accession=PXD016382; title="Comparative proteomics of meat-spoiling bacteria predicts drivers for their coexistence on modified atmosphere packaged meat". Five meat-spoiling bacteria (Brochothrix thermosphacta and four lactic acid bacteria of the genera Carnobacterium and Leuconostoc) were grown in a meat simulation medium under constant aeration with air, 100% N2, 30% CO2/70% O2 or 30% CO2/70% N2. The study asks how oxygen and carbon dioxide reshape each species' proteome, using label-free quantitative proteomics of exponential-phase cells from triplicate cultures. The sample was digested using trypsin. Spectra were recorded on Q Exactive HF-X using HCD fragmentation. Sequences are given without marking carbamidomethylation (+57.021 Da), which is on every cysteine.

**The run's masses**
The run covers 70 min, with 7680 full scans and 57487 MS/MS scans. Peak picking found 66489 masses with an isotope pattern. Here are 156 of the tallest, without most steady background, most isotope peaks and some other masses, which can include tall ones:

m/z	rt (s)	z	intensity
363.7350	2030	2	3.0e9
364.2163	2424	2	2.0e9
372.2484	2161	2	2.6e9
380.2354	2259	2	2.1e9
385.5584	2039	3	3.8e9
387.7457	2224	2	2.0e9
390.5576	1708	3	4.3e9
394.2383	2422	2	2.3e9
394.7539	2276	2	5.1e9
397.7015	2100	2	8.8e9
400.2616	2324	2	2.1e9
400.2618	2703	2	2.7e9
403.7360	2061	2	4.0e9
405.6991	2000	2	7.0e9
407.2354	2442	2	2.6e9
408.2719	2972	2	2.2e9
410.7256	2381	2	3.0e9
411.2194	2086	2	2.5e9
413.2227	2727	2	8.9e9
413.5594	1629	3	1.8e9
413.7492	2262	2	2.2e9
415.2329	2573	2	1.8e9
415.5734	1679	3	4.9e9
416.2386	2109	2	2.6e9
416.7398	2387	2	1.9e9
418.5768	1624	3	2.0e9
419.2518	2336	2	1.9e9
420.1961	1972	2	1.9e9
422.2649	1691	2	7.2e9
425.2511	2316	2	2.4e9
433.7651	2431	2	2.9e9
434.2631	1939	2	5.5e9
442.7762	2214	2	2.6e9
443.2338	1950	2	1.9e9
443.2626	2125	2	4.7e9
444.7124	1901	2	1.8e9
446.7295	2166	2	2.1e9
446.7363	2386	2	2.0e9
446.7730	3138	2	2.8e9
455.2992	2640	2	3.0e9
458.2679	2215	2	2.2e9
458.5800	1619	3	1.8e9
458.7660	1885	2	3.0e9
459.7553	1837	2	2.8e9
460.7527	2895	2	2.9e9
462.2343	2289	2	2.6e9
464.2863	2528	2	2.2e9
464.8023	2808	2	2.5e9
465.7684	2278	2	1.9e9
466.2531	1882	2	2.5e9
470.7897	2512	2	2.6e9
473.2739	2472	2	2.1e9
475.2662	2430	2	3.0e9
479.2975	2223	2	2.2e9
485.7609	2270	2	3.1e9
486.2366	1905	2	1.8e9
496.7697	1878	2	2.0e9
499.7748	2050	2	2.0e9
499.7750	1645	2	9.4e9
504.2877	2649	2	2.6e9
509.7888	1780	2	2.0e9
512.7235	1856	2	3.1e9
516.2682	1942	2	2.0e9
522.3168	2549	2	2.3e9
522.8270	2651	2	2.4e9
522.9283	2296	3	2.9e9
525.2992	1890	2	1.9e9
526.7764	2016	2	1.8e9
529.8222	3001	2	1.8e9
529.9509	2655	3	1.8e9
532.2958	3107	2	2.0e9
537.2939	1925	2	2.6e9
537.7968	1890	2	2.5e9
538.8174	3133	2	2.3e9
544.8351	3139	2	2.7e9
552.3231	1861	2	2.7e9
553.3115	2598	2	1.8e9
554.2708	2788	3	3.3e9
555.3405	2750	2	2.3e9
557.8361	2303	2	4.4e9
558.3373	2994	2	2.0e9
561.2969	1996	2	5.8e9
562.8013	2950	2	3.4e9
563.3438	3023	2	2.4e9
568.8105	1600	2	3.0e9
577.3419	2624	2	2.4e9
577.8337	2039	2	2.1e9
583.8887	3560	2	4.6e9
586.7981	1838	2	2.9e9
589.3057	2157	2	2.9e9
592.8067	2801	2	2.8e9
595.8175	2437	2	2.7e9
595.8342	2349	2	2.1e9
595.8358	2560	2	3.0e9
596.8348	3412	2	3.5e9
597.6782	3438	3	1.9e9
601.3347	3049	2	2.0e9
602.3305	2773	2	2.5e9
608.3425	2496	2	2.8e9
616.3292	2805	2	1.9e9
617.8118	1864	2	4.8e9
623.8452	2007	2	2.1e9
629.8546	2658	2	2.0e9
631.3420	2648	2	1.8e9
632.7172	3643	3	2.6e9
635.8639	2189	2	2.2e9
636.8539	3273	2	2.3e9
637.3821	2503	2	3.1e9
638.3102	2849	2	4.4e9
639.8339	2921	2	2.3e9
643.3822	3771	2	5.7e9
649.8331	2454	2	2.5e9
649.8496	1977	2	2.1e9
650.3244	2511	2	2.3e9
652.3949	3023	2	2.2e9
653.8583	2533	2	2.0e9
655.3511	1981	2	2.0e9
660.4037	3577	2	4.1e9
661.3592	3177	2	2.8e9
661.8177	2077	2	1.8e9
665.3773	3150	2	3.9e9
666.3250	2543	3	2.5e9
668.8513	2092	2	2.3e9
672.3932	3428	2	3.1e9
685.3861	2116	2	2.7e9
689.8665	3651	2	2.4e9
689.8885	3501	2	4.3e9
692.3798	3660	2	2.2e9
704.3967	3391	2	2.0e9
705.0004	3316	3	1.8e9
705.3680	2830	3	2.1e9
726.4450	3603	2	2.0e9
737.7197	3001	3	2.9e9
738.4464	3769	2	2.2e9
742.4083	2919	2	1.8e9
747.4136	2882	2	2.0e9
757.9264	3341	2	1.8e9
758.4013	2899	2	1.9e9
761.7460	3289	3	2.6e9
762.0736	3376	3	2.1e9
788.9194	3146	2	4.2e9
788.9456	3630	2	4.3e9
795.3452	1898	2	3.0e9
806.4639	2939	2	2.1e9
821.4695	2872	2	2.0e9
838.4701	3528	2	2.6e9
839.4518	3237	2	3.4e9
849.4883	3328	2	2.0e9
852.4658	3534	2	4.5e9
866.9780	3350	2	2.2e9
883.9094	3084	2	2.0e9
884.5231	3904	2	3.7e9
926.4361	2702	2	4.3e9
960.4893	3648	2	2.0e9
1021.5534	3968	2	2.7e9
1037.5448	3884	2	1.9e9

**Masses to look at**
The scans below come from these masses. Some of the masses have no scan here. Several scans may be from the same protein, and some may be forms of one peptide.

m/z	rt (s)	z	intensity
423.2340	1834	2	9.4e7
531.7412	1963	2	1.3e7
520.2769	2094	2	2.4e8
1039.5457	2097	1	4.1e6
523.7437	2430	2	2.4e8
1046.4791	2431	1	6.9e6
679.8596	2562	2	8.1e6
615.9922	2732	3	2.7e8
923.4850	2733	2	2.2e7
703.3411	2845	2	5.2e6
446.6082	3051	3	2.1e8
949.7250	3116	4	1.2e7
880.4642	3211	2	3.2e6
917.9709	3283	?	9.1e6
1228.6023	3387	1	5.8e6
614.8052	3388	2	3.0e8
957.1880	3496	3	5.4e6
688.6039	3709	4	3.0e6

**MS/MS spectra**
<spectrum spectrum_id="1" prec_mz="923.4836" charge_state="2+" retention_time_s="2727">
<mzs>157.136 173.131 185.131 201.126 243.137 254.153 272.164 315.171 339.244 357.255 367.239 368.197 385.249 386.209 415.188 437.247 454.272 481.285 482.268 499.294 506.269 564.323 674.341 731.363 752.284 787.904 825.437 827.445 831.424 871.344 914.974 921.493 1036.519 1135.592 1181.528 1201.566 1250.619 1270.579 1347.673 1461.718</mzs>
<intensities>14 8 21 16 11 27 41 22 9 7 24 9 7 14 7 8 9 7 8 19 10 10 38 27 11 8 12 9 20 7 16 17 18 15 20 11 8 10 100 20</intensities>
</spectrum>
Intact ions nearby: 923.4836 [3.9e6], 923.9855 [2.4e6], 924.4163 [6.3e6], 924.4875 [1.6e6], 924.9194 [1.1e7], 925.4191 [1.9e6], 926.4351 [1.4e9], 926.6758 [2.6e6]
Marked peaks: {"1347.673": "y12", "272.164": "b3", "674.341": "y12++", "254.153": "b3-H2O", "731.363": "y13++", "367.239": "b4-H2O", "315.171": "int(SLN)", "185.131": "b2", "1461.718": "y13", "831.424": "y15++", "499.294": "b5", "1036.519": "y9", "921.493": "y8", "201.126": "int(LS)", "914.974": "precursor-NH3++", "1135.592": "y10", "157.136": "a2", "506.269": "y4", "482.268": "b5-NH3", "787.904": "y14++", "1250.619": "y11", "173.131": "int(LS-CO)", "357.255": "a4", "385.249": "b4", "481.285": "b5-H2O"}
Candidate peptides:
- ALSLNPDVDTASRPFDK (99%)
Protein: 3-oxoacyl-[acyl-carrier-protein] synthase 2 (fabF, A0A1D2KUI8)

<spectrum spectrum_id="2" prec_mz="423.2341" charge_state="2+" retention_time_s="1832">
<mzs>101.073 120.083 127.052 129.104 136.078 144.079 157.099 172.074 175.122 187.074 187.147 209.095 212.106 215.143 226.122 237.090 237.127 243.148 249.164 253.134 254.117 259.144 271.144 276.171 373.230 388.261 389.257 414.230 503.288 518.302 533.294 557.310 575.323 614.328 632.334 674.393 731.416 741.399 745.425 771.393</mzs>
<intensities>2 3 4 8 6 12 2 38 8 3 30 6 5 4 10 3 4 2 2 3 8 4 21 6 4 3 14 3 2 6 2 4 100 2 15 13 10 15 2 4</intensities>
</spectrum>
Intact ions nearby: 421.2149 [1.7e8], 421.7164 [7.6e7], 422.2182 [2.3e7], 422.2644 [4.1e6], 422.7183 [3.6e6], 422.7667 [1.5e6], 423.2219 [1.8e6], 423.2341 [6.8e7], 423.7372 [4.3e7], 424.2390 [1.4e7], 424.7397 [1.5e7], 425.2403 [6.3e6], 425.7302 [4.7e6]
Marked peaks: {"575.323": "y5", "172.074": "b2", "187.147": "int(LT-CO)", "271.144": "b3", "389.257": "y3", "674.393": "y6", "144.079": "a2", "731.416": "y7", "175.122": "y1", "254.117": "b3-NH3", "129.104": "int(GV-CO)", "518.302": "y4", "276.171": "y2", "557.310": "y5-H2O", "259.144": "y2-NH3", "215.143": "int(LT)", "414.230": "precursor-H2O++", "187.074": "int(GE)", "253.134": "b3-H2O", "157.099": "int(GV)", "243.148": "a3"}
Candidate peptides:
- NGVGELTR (99%)
Protein: 3-oxoacyl-[acyl-carrier-protein] synthase 2 (fabF, A0A1D2KUI8)

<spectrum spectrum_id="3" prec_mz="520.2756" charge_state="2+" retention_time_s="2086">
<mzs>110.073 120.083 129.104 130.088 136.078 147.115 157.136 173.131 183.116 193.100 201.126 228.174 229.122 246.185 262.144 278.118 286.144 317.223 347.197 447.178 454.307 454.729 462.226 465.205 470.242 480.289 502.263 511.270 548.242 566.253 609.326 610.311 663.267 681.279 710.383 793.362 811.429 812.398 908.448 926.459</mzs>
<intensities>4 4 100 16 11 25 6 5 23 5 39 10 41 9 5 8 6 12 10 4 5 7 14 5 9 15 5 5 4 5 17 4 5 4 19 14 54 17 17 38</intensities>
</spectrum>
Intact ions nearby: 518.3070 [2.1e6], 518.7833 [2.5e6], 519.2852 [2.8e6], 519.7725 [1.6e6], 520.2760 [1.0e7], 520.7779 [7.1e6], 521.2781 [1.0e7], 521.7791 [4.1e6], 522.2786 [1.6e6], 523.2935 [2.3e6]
Marked peaks: {"129.104": "y1-H2O", "811.429": "y7", "229.122": "b2", "201.126": "a2", "926.459": "y8", "147.115": "y1", "710.383": "y6", "908.448": "y8-H2O", "130.088": "y1-NH3", "480.289": "y4", "317.223": "y3", "136.078": "imm. Y", "228.174": "y2-H2O", "246.185": "y2", "454.729": "y8-H2O++", "511.270": "precursor-H2O++", "465.205": "int(TEYA)", "447.178": "int(DTTE)"}
Candidate peptides:
- LDTTEYAVK (99%)
Protein: 3-oxoacyl-[acyl-carrier-protein] synthase 2 (fabF, A0A1D2KUI8)

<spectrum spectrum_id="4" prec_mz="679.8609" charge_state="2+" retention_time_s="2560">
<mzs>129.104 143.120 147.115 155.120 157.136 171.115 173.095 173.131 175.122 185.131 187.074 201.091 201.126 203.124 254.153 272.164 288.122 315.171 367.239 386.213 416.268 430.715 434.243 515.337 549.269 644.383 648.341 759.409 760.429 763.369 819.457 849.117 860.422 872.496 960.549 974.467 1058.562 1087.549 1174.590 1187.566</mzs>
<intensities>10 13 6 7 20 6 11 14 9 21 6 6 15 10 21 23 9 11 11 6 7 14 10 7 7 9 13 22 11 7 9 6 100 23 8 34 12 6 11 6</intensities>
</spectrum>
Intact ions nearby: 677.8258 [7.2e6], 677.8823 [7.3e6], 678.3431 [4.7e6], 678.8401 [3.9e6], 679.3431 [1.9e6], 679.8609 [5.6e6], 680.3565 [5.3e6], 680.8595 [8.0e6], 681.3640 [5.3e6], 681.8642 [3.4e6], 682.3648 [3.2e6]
Relative to scan 1, this peptide measures about 487.25 Da lighter. Recurring here: scan 1's b2 and b3. Moved by the same mass: scan 1's y8 to 434.243 (y4 here), y9 to 549.269 (y5 here), y10 to 648.341 (y6 here), y11 to 763.369 (y7 here), y12 to 860.422 (y8 here).
Marked peaks: {"860.422": "y8", "974.467": "y9", "272.164": "b3", "254.153": "b3-H2O", "185.131": "b2", "157.136": "a2", "201.126": "int(LS)", "430.715": "y8++", "173.131": "int(LS-CO)", "648.341": "y6", "315.171": "int(SLN)", "1174.590": "y11", "173.095": "int(TA)", "367.239": "b4-H2O", "434.243": "y4", "175.122": "y1", "288.122": "int(DTA)", "549.269": "y5", "763.369": "y7", "1087.549": "y10"}
Candidate peptides:
- ALSLNPDVDTASR (99%)
Protein: 3-oxoacyl-[acyl-carrier-protein] synthase 2 (fabF, A0A1D2KUI8)

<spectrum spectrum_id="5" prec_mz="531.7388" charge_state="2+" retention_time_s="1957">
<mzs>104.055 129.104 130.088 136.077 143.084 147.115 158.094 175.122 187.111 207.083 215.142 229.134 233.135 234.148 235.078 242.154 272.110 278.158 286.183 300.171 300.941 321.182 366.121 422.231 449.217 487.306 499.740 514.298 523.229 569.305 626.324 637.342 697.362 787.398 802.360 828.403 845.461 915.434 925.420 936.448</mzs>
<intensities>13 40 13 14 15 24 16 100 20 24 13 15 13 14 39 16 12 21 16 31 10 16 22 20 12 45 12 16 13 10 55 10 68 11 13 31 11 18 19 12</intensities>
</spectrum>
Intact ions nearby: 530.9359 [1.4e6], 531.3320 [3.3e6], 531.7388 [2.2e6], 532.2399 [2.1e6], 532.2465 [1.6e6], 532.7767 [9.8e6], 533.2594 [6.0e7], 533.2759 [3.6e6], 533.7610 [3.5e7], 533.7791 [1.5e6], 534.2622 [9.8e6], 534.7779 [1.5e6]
Marked peaks: {"697.362": "y7", "626.324": "y6", "129.104": "y1-H2O", "235.078": "b2", "828.403": "y8", "147.115": "y1", "207.083": "a2", "366.121": "b3", "422.231": "y4", "915.434": "y9", "321.182": "y3", "234.148": "y2", "104.055": "imm. M", "130.088": "y1-NH3", "523.229": "precursor-NH3++", "499.740": "precursor-CH4SO++", "449.217": "y9-H2O++", "569.305": "y5"}
Candidate peptides:
- M[Oxidation]SMAGFTSSK (90%)
Protein: 3-oxoacyl-[acyl-carrier-protein] synthase 2 (fabF, A0A1D2KUI8)

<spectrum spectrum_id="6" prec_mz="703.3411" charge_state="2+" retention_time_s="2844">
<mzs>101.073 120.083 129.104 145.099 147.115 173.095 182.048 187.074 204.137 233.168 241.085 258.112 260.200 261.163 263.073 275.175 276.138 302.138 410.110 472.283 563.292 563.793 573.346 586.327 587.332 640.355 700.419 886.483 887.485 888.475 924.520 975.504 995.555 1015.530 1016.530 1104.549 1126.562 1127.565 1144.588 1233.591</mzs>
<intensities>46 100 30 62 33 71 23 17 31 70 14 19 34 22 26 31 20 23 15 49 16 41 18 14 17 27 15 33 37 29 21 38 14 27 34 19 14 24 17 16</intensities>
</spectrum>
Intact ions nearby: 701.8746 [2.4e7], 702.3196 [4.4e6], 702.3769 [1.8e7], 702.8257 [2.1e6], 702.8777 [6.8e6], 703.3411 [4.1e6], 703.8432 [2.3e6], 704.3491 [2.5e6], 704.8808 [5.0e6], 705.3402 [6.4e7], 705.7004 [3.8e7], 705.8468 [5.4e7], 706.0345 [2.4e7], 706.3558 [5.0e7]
Marked peaks: {"173.095": "b2", "145.099": "a2", "975.504": "y9", "147.115": "y1", "204.137": "y2", "275.175": "y3", "129.104": "y1-H2O", "888.475": "y8", "302.138": "b3", "1104.549": "y10", "573.346": "y6", "1233.591": "y11"}
Candidate peptides:
- TAEESWENALAGK (99%)
Protein: 3-oxoacyl-[acyl-carrier-protein] synthase 2 (fabF, A0A1D2KUI8)

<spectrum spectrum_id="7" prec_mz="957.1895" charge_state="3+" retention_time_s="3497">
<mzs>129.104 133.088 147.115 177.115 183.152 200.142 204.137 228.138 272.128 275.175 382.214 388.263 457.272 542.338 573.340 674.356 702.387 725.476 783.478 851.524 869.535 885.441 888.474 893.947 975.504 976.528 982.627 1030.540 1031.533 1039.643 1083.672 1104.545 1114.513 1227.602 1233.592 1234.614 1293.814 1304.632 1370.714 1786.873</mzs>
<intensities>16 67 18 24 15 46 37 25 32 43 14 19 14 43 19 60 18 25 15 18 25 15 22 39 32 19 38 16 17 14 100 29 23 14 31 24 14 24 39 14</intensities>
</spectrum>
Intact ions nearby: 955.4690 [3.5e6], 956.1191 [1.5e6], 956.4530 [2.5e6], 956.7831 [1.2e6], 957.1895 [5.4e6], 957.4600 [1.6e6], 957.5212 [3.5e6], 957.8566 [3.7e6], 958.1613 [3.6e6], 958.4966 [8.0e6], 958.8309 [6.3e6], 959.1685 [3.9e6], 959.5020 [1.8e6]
Relative to scan 6, the neutral mass is about 1463.88 Da heavier. The peaks in common include that scan's y1, y2, y3, y6, y8, y9, y10 and y11.
Marked peaks: {"1083.672": "b11", "542.338": "b11++", "275.175": "y3", "893.947": "y17++", "982.627": "b10", "204.137": "y2", "975.504": "y9", "1233.592": "y11", "1104.545": "y10", "869.535": "b9", "725.476": "b7", "1304.632": "y12", "888.474": "y8", "388.263": "y4", "573.340": "y6", "851.524": "b9-H2O", "702.387": "y7", "147.115": "y1", "129.104": "y1-H2O", "885.441": "y17-NH3++", "1293.814": "b13", "1786.873": "y17", "382.214": "int(PLGN)"}
Candidate peptides:
- RVVITGVGSITPLGNTAEESWENALAGK (99%)
Protein: 3-oxoacyl-[acyl-carrier-protein] synthase 2 (fabF, A0A1D2KUI8)

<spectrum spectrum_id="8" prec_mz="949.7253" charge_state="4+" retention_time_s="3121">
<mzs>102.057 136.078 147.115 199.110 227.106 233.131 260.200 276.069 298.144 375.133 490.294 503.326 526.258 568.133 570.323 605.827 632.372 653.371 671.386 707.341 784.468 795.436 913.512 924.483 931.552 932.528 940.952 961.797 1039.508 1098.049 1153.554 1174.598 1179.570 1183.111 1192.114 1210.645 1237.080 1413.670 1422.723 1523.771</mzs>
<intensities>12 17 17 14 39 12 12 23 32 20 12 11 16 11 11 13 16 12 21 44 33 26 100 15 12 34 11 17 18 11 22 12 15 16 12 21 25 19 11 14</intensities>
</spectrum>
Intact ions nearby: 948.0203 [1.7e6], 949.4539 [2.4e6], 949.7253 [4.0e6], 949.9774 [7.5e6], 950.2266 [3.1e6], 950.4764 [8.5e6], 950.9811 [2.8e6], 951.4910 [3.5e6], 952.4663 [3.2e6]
Marked peaks: {"913.512": "b9", "707.341": "y12++", "227.106": "int(EP)", "784.468": "b8", "298.144": "int(PEA)", "795.436": "y7", "1237.080": "y22++", "1153.554": "y10", "1210.645": "b12", "671.386": "b7", "1413.670": "y12", "1039.508": "y9", "961.797": "y26+++", "136.078": "imm. Y", "147.115": "y1", "632.372": "y6", "1183.111": "b23-H2O++", "526.258": "int(PEAID)", "924.483": "y8", "1179.570": "y21++", "199.110": "int(TP)", "605.827": "b12++", "102.057": "imm. E", "653.371": "b7-H2O", "260.200": "y2", "1192.114": "b23++", "503.326": "y5"}
Candidate peptides:
- KALADATLEPEAIDYINAHGTSTPYNDEYETAAIK (99%)
Protein: 3-oxoacyl-[acyl-carrier-protein] synthase 2 (fabF, A0A1D2KUI8)

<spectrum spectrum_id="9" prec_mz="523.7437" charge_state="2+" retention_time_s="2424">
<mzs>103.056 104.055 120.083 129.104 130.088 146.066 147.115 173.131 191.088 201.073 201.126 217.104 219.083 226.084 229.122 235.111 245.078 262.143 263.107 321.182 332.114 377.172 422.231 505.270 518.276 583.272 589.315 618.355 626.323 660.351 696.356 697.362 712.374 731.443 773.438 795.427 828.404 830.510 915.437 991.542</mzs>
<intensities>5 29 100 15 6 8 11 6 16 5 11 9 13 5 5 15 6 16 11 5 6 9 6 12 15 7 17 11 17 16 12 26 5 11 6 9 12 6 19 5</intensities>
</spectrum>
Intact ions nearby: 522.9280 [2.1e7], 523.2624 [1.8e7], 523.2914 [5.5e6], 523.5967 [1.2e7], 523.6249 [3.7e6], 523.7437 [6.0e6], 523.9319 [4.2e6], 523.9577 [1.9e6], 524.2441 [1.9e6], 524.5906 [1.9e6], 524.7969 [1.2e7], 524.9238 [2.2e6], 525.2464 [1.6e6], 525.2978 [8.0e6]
Compared with scan 5, the neutral mass is about 15.99 Da lighter. Shared peaks include scan 5's y1, y3, y4, y6, y7, y8 and y9. Shifted by that mass: scan 5's b2 to 219.083.
Marked peaks: {"120.083": "imm. F", "104.055": "imm. M", "697.362": "y7", "915.437": "y9", "626.323": "y6", "191.088": "a2", "129.104": "y1-H2O", "219.083": "b2", "828.404": "y8", "147.115": "y1", "332.114": "b3-H2O", "422.231": "y4", "130.088": "y1-NH3", "321.182": "y3", "201.073": "b2-H2O"}
Candidate peptides:
- MSMAGFTSSK (99%)
Protein: 3-oxoacyl-[acyl-carrier-protein] synthase 2 (fabF, A0A1D2KUI8)
Likely interfering peptide: FDENACVIIKDDK (3+), giving y2 262.143, b2 263.107, y3 377.172, y4 505.270, y5 618.355, y6 731.443, y7 830.510

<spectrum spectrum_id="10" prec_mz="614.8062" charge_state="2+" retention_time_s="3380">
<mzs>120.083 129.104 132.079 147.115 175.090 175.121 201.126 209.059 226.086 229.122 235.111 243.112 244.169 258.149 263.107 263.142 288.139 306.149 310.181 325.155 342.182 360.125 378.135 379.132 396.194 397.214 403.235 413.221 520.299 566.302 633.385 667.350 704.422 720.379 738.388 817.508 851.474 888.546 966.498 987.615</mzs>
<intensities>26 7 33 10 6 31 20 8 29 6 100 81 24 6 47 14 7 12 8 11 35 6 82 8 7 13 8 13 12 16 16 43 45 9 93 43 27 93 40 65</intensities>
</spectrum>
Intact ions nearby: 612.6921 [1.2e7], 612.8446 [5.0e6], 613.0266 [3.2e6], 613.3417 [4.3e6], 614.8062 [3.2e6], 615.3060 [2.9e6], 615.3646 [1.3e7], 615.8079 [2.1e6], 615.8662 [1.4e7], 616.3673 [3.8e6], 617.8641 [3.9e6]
Marked peaks: {"235.111": "a2", "738.388": "y6", "378.135": "b3", "263.107": "b2", "667.350": "y5", "966.498": "y8", "175.121": "y1", "851.474": "y7", "120.083": "imm. F", "201.126": "int(DI-CO)", "566.302": "y4", "720.379": "y6-H2O", "403.235": "y3", "360.125": "b3-H2O", "229.122": "int(DI)"}
Candidate peptides:
- DFDIATYIDR (99%)
Protein: 3-oxoacyl-[acyl-carrier-protein] synthase 2 (fabF, A0A1D2KUI8)

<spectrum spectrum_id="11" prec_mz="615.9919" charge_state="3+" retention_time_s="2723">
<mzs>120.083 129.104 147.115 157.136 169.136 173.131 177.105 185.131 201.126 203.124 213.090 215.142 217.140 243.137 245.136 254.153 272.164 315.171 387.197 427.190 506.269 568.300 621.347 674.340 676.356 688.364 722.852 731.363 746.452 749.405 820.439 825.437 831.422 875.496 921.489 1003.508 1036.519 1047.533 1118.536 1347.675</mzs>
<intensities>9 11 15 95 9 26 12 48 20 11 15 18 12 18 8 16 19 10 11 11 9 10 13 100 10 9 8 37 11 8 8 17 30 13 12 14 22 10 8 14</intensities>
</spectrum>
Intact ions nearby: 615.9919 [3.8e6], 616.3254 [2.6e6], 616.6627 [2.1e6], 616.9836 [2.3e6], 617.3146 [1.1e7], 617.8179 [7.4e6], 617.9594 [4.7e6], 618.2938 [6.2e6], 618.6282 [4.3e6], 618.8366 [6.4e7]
Same neutral mass as scan 1, in a different charge state and at about the same time. Recurring here: that scan's b3, y4, y8, y9, y12, y12++, y13++ and y15++.
Marked peaks: {"674.340": "y12++", "157.136": "a2", "185.131": "b2", "731.363": "y13++", "831.422": "y15++", "173.131": "int(LS-CO)", "1036.519": "y9", "201.126": "int(LS)", "272.164": "b3", "254.153": "b3-H2O", "147.115": "y1", "213.090": "int(PD)", "1347.675": "y12", "921.489": "y8", "129.104": "y1-H2O", "427.190": "int(PDVD)", "568.300": "y10++", "315.171": "int(SLN)", "506.269": "y4", "120.083": "imm. F", "722.852": "y13-NH3++", "749.405": "y6", "820.439": "y7"}
Candidate peptides:
- ALSLNPDVDTASRPFDK (99%)
Protein: 3-oxoacyl-[acyl-carrier-protein] synthase 2 (fabF, A0A1D2KUI8)

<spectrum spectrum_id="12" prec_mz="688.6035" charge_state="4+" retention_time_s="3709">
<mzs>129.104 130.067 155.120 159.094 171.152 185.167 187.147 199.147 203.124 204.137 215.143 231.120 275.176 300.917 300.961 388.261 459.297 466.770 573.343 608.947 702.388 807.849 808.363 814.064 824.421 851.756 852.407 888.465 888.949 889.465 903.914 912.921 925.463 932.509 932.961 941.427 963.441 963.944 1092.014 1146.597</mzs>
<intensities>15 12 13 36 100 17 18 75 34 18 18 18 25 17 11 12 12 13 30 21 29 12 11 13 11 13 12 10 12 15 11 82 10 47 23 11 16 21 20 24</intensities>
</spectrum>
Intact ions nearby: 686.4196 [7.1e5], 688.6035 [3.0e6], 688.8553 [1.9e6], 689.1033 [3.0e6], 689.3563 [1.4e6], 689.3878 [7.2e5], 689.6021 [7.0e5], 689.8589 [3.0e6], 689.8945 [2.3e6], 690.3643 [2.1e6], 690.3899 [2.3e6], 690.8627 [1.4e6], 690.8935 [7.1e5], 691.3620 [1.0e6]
Marked peaks: {"171.152": "a2", "912.921": "y17++", "199.147": "b2", "159.094": "imm. W", "573.343": "y6", "702.388": "y7", "275.176": "y3", "963.944": "y18++ isotope", "1092.014": "y21++", "215.143": "int(IT)", "187.147": "int(IT-CO)", "204.137": "y2", "963.441": "y18++", "129.104": "y1-H2O", "388.261": "y4", "807.849": "y15++", "459.297": "y5", "903.914": "y17-H2O++", "888.465": "y8"}
Candidate peptides:
- VVITGVGSITPLGNTAEESWENALAGK with a calcium ion in place of two protons (+37.947 Da) (unlocalised) (40%)
- other (60%)
Protein: 3-oxoacyl-[acyl-carrier-protein] synthase 2 (fabF, A0A1D2KUI8), if the peptide is right

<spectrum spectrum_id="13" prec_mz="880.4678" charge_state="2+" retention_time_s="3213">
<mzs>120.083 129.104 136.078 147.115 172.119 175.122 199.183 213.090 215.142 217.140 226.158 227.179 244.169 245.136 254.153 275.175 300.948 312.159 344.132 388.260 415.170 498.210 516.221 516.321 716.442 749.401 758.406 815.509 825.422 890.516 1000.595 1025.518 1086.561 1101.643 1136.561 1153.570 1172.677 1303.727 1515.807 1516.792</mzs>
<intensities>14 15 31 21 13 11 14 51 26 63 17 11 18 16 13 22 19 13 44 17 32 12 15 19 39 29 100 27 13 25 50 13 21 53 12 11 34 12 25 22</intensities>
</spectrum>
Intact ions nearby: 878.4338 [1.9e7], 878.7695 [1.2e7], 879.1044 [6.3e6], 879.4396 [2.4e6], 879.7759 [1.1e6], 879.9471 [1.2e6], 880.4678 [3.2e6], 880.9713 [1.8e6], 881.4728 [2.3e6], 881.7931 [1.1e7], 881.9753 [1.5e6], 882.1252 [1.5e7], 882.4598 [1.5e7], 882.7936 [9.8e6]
Marked peaks: {"758.406": "y15++", "217.140": "a2", "1101.643": "y11", "213.090": "int(PD)", "1000.595": "y10", "344.132": "int(PDM)", "716.442": "y7", "1172.677": "y12", "415.170": "int(PDMA)", "749.401": "y15-H2O++", "815.509": "y8", "1515.807": "y15", "275.175": "y3", "147.115": "y1", "516.321": "y5", "388.260": "y4", "245.136": "b2", "129.104": "y1-H2O", "516.221": "int(PDMAT)", "1303.727": "y13"}
Candidate peptides:
- MIPDMATGQVSIQLGAK (99%)
Protein: 3-oxoacyl-[acyl-carrier-protein] synthase 2 (fabF, A0A1D2KUI8)

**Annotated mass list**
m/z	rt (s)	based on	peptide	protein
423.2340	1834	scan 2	NGVGELTR	fabF
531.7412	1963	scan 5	M[Oxidation]SMAGFTSSK	fabF
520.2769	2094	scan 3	LDTTEYAVK	fabF
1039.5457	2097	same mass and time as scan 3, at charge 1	LDTTEYAVK	fabF
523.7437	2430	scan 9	MSMAGFTSSK	fabF
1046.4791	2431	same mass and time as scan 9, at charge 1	MSMAGFTSSK	fabF
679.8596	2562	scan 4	ALSLNPDVDTASR	fabF
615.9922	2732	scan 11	ALSLNPDVDTASRPFDK	fabF
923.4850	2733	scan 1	ALSLNPDVDTASRPFDK	fabF
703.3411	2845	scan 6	TAEESWENALAGK	fabF
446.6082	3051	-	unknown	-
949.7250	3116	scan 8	KALADATLEPEAIDYINAHGTSTPYNDEYETAAIK	fabF
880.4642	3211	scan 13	MIPDMATGQVSIQLGAK	fabF
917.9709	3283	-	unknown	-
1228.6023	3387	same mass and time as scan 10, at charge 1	DFDIATYIDR	fabF
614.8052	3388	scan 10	DFDIATYIDR	fabF
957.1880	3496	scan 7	RVVITGVGSITPLGNTAEESWENALAGK	fabF
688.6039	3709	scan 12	VVITGVGSITPLGNTAEESWENALAGK, carrying a calcium ion in place of two protons (+37.947 Da) at an undetermined site (only a guess)	fabF, if the peptide is right

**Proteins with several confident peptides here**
- Scans 1, 2, 3, 4, 5, 6, 7, 8, 9, 10, 11 and 13: 10 peptides of 3-oxoacyl-[acyl-carrier-protein] synthase 2 (fabF, A0A1D2KUI8). These scans cover residues 4-48, 55-64, 137-153, 197-223 and 284-318 of its 412 residues. Scan 12 may belong here too.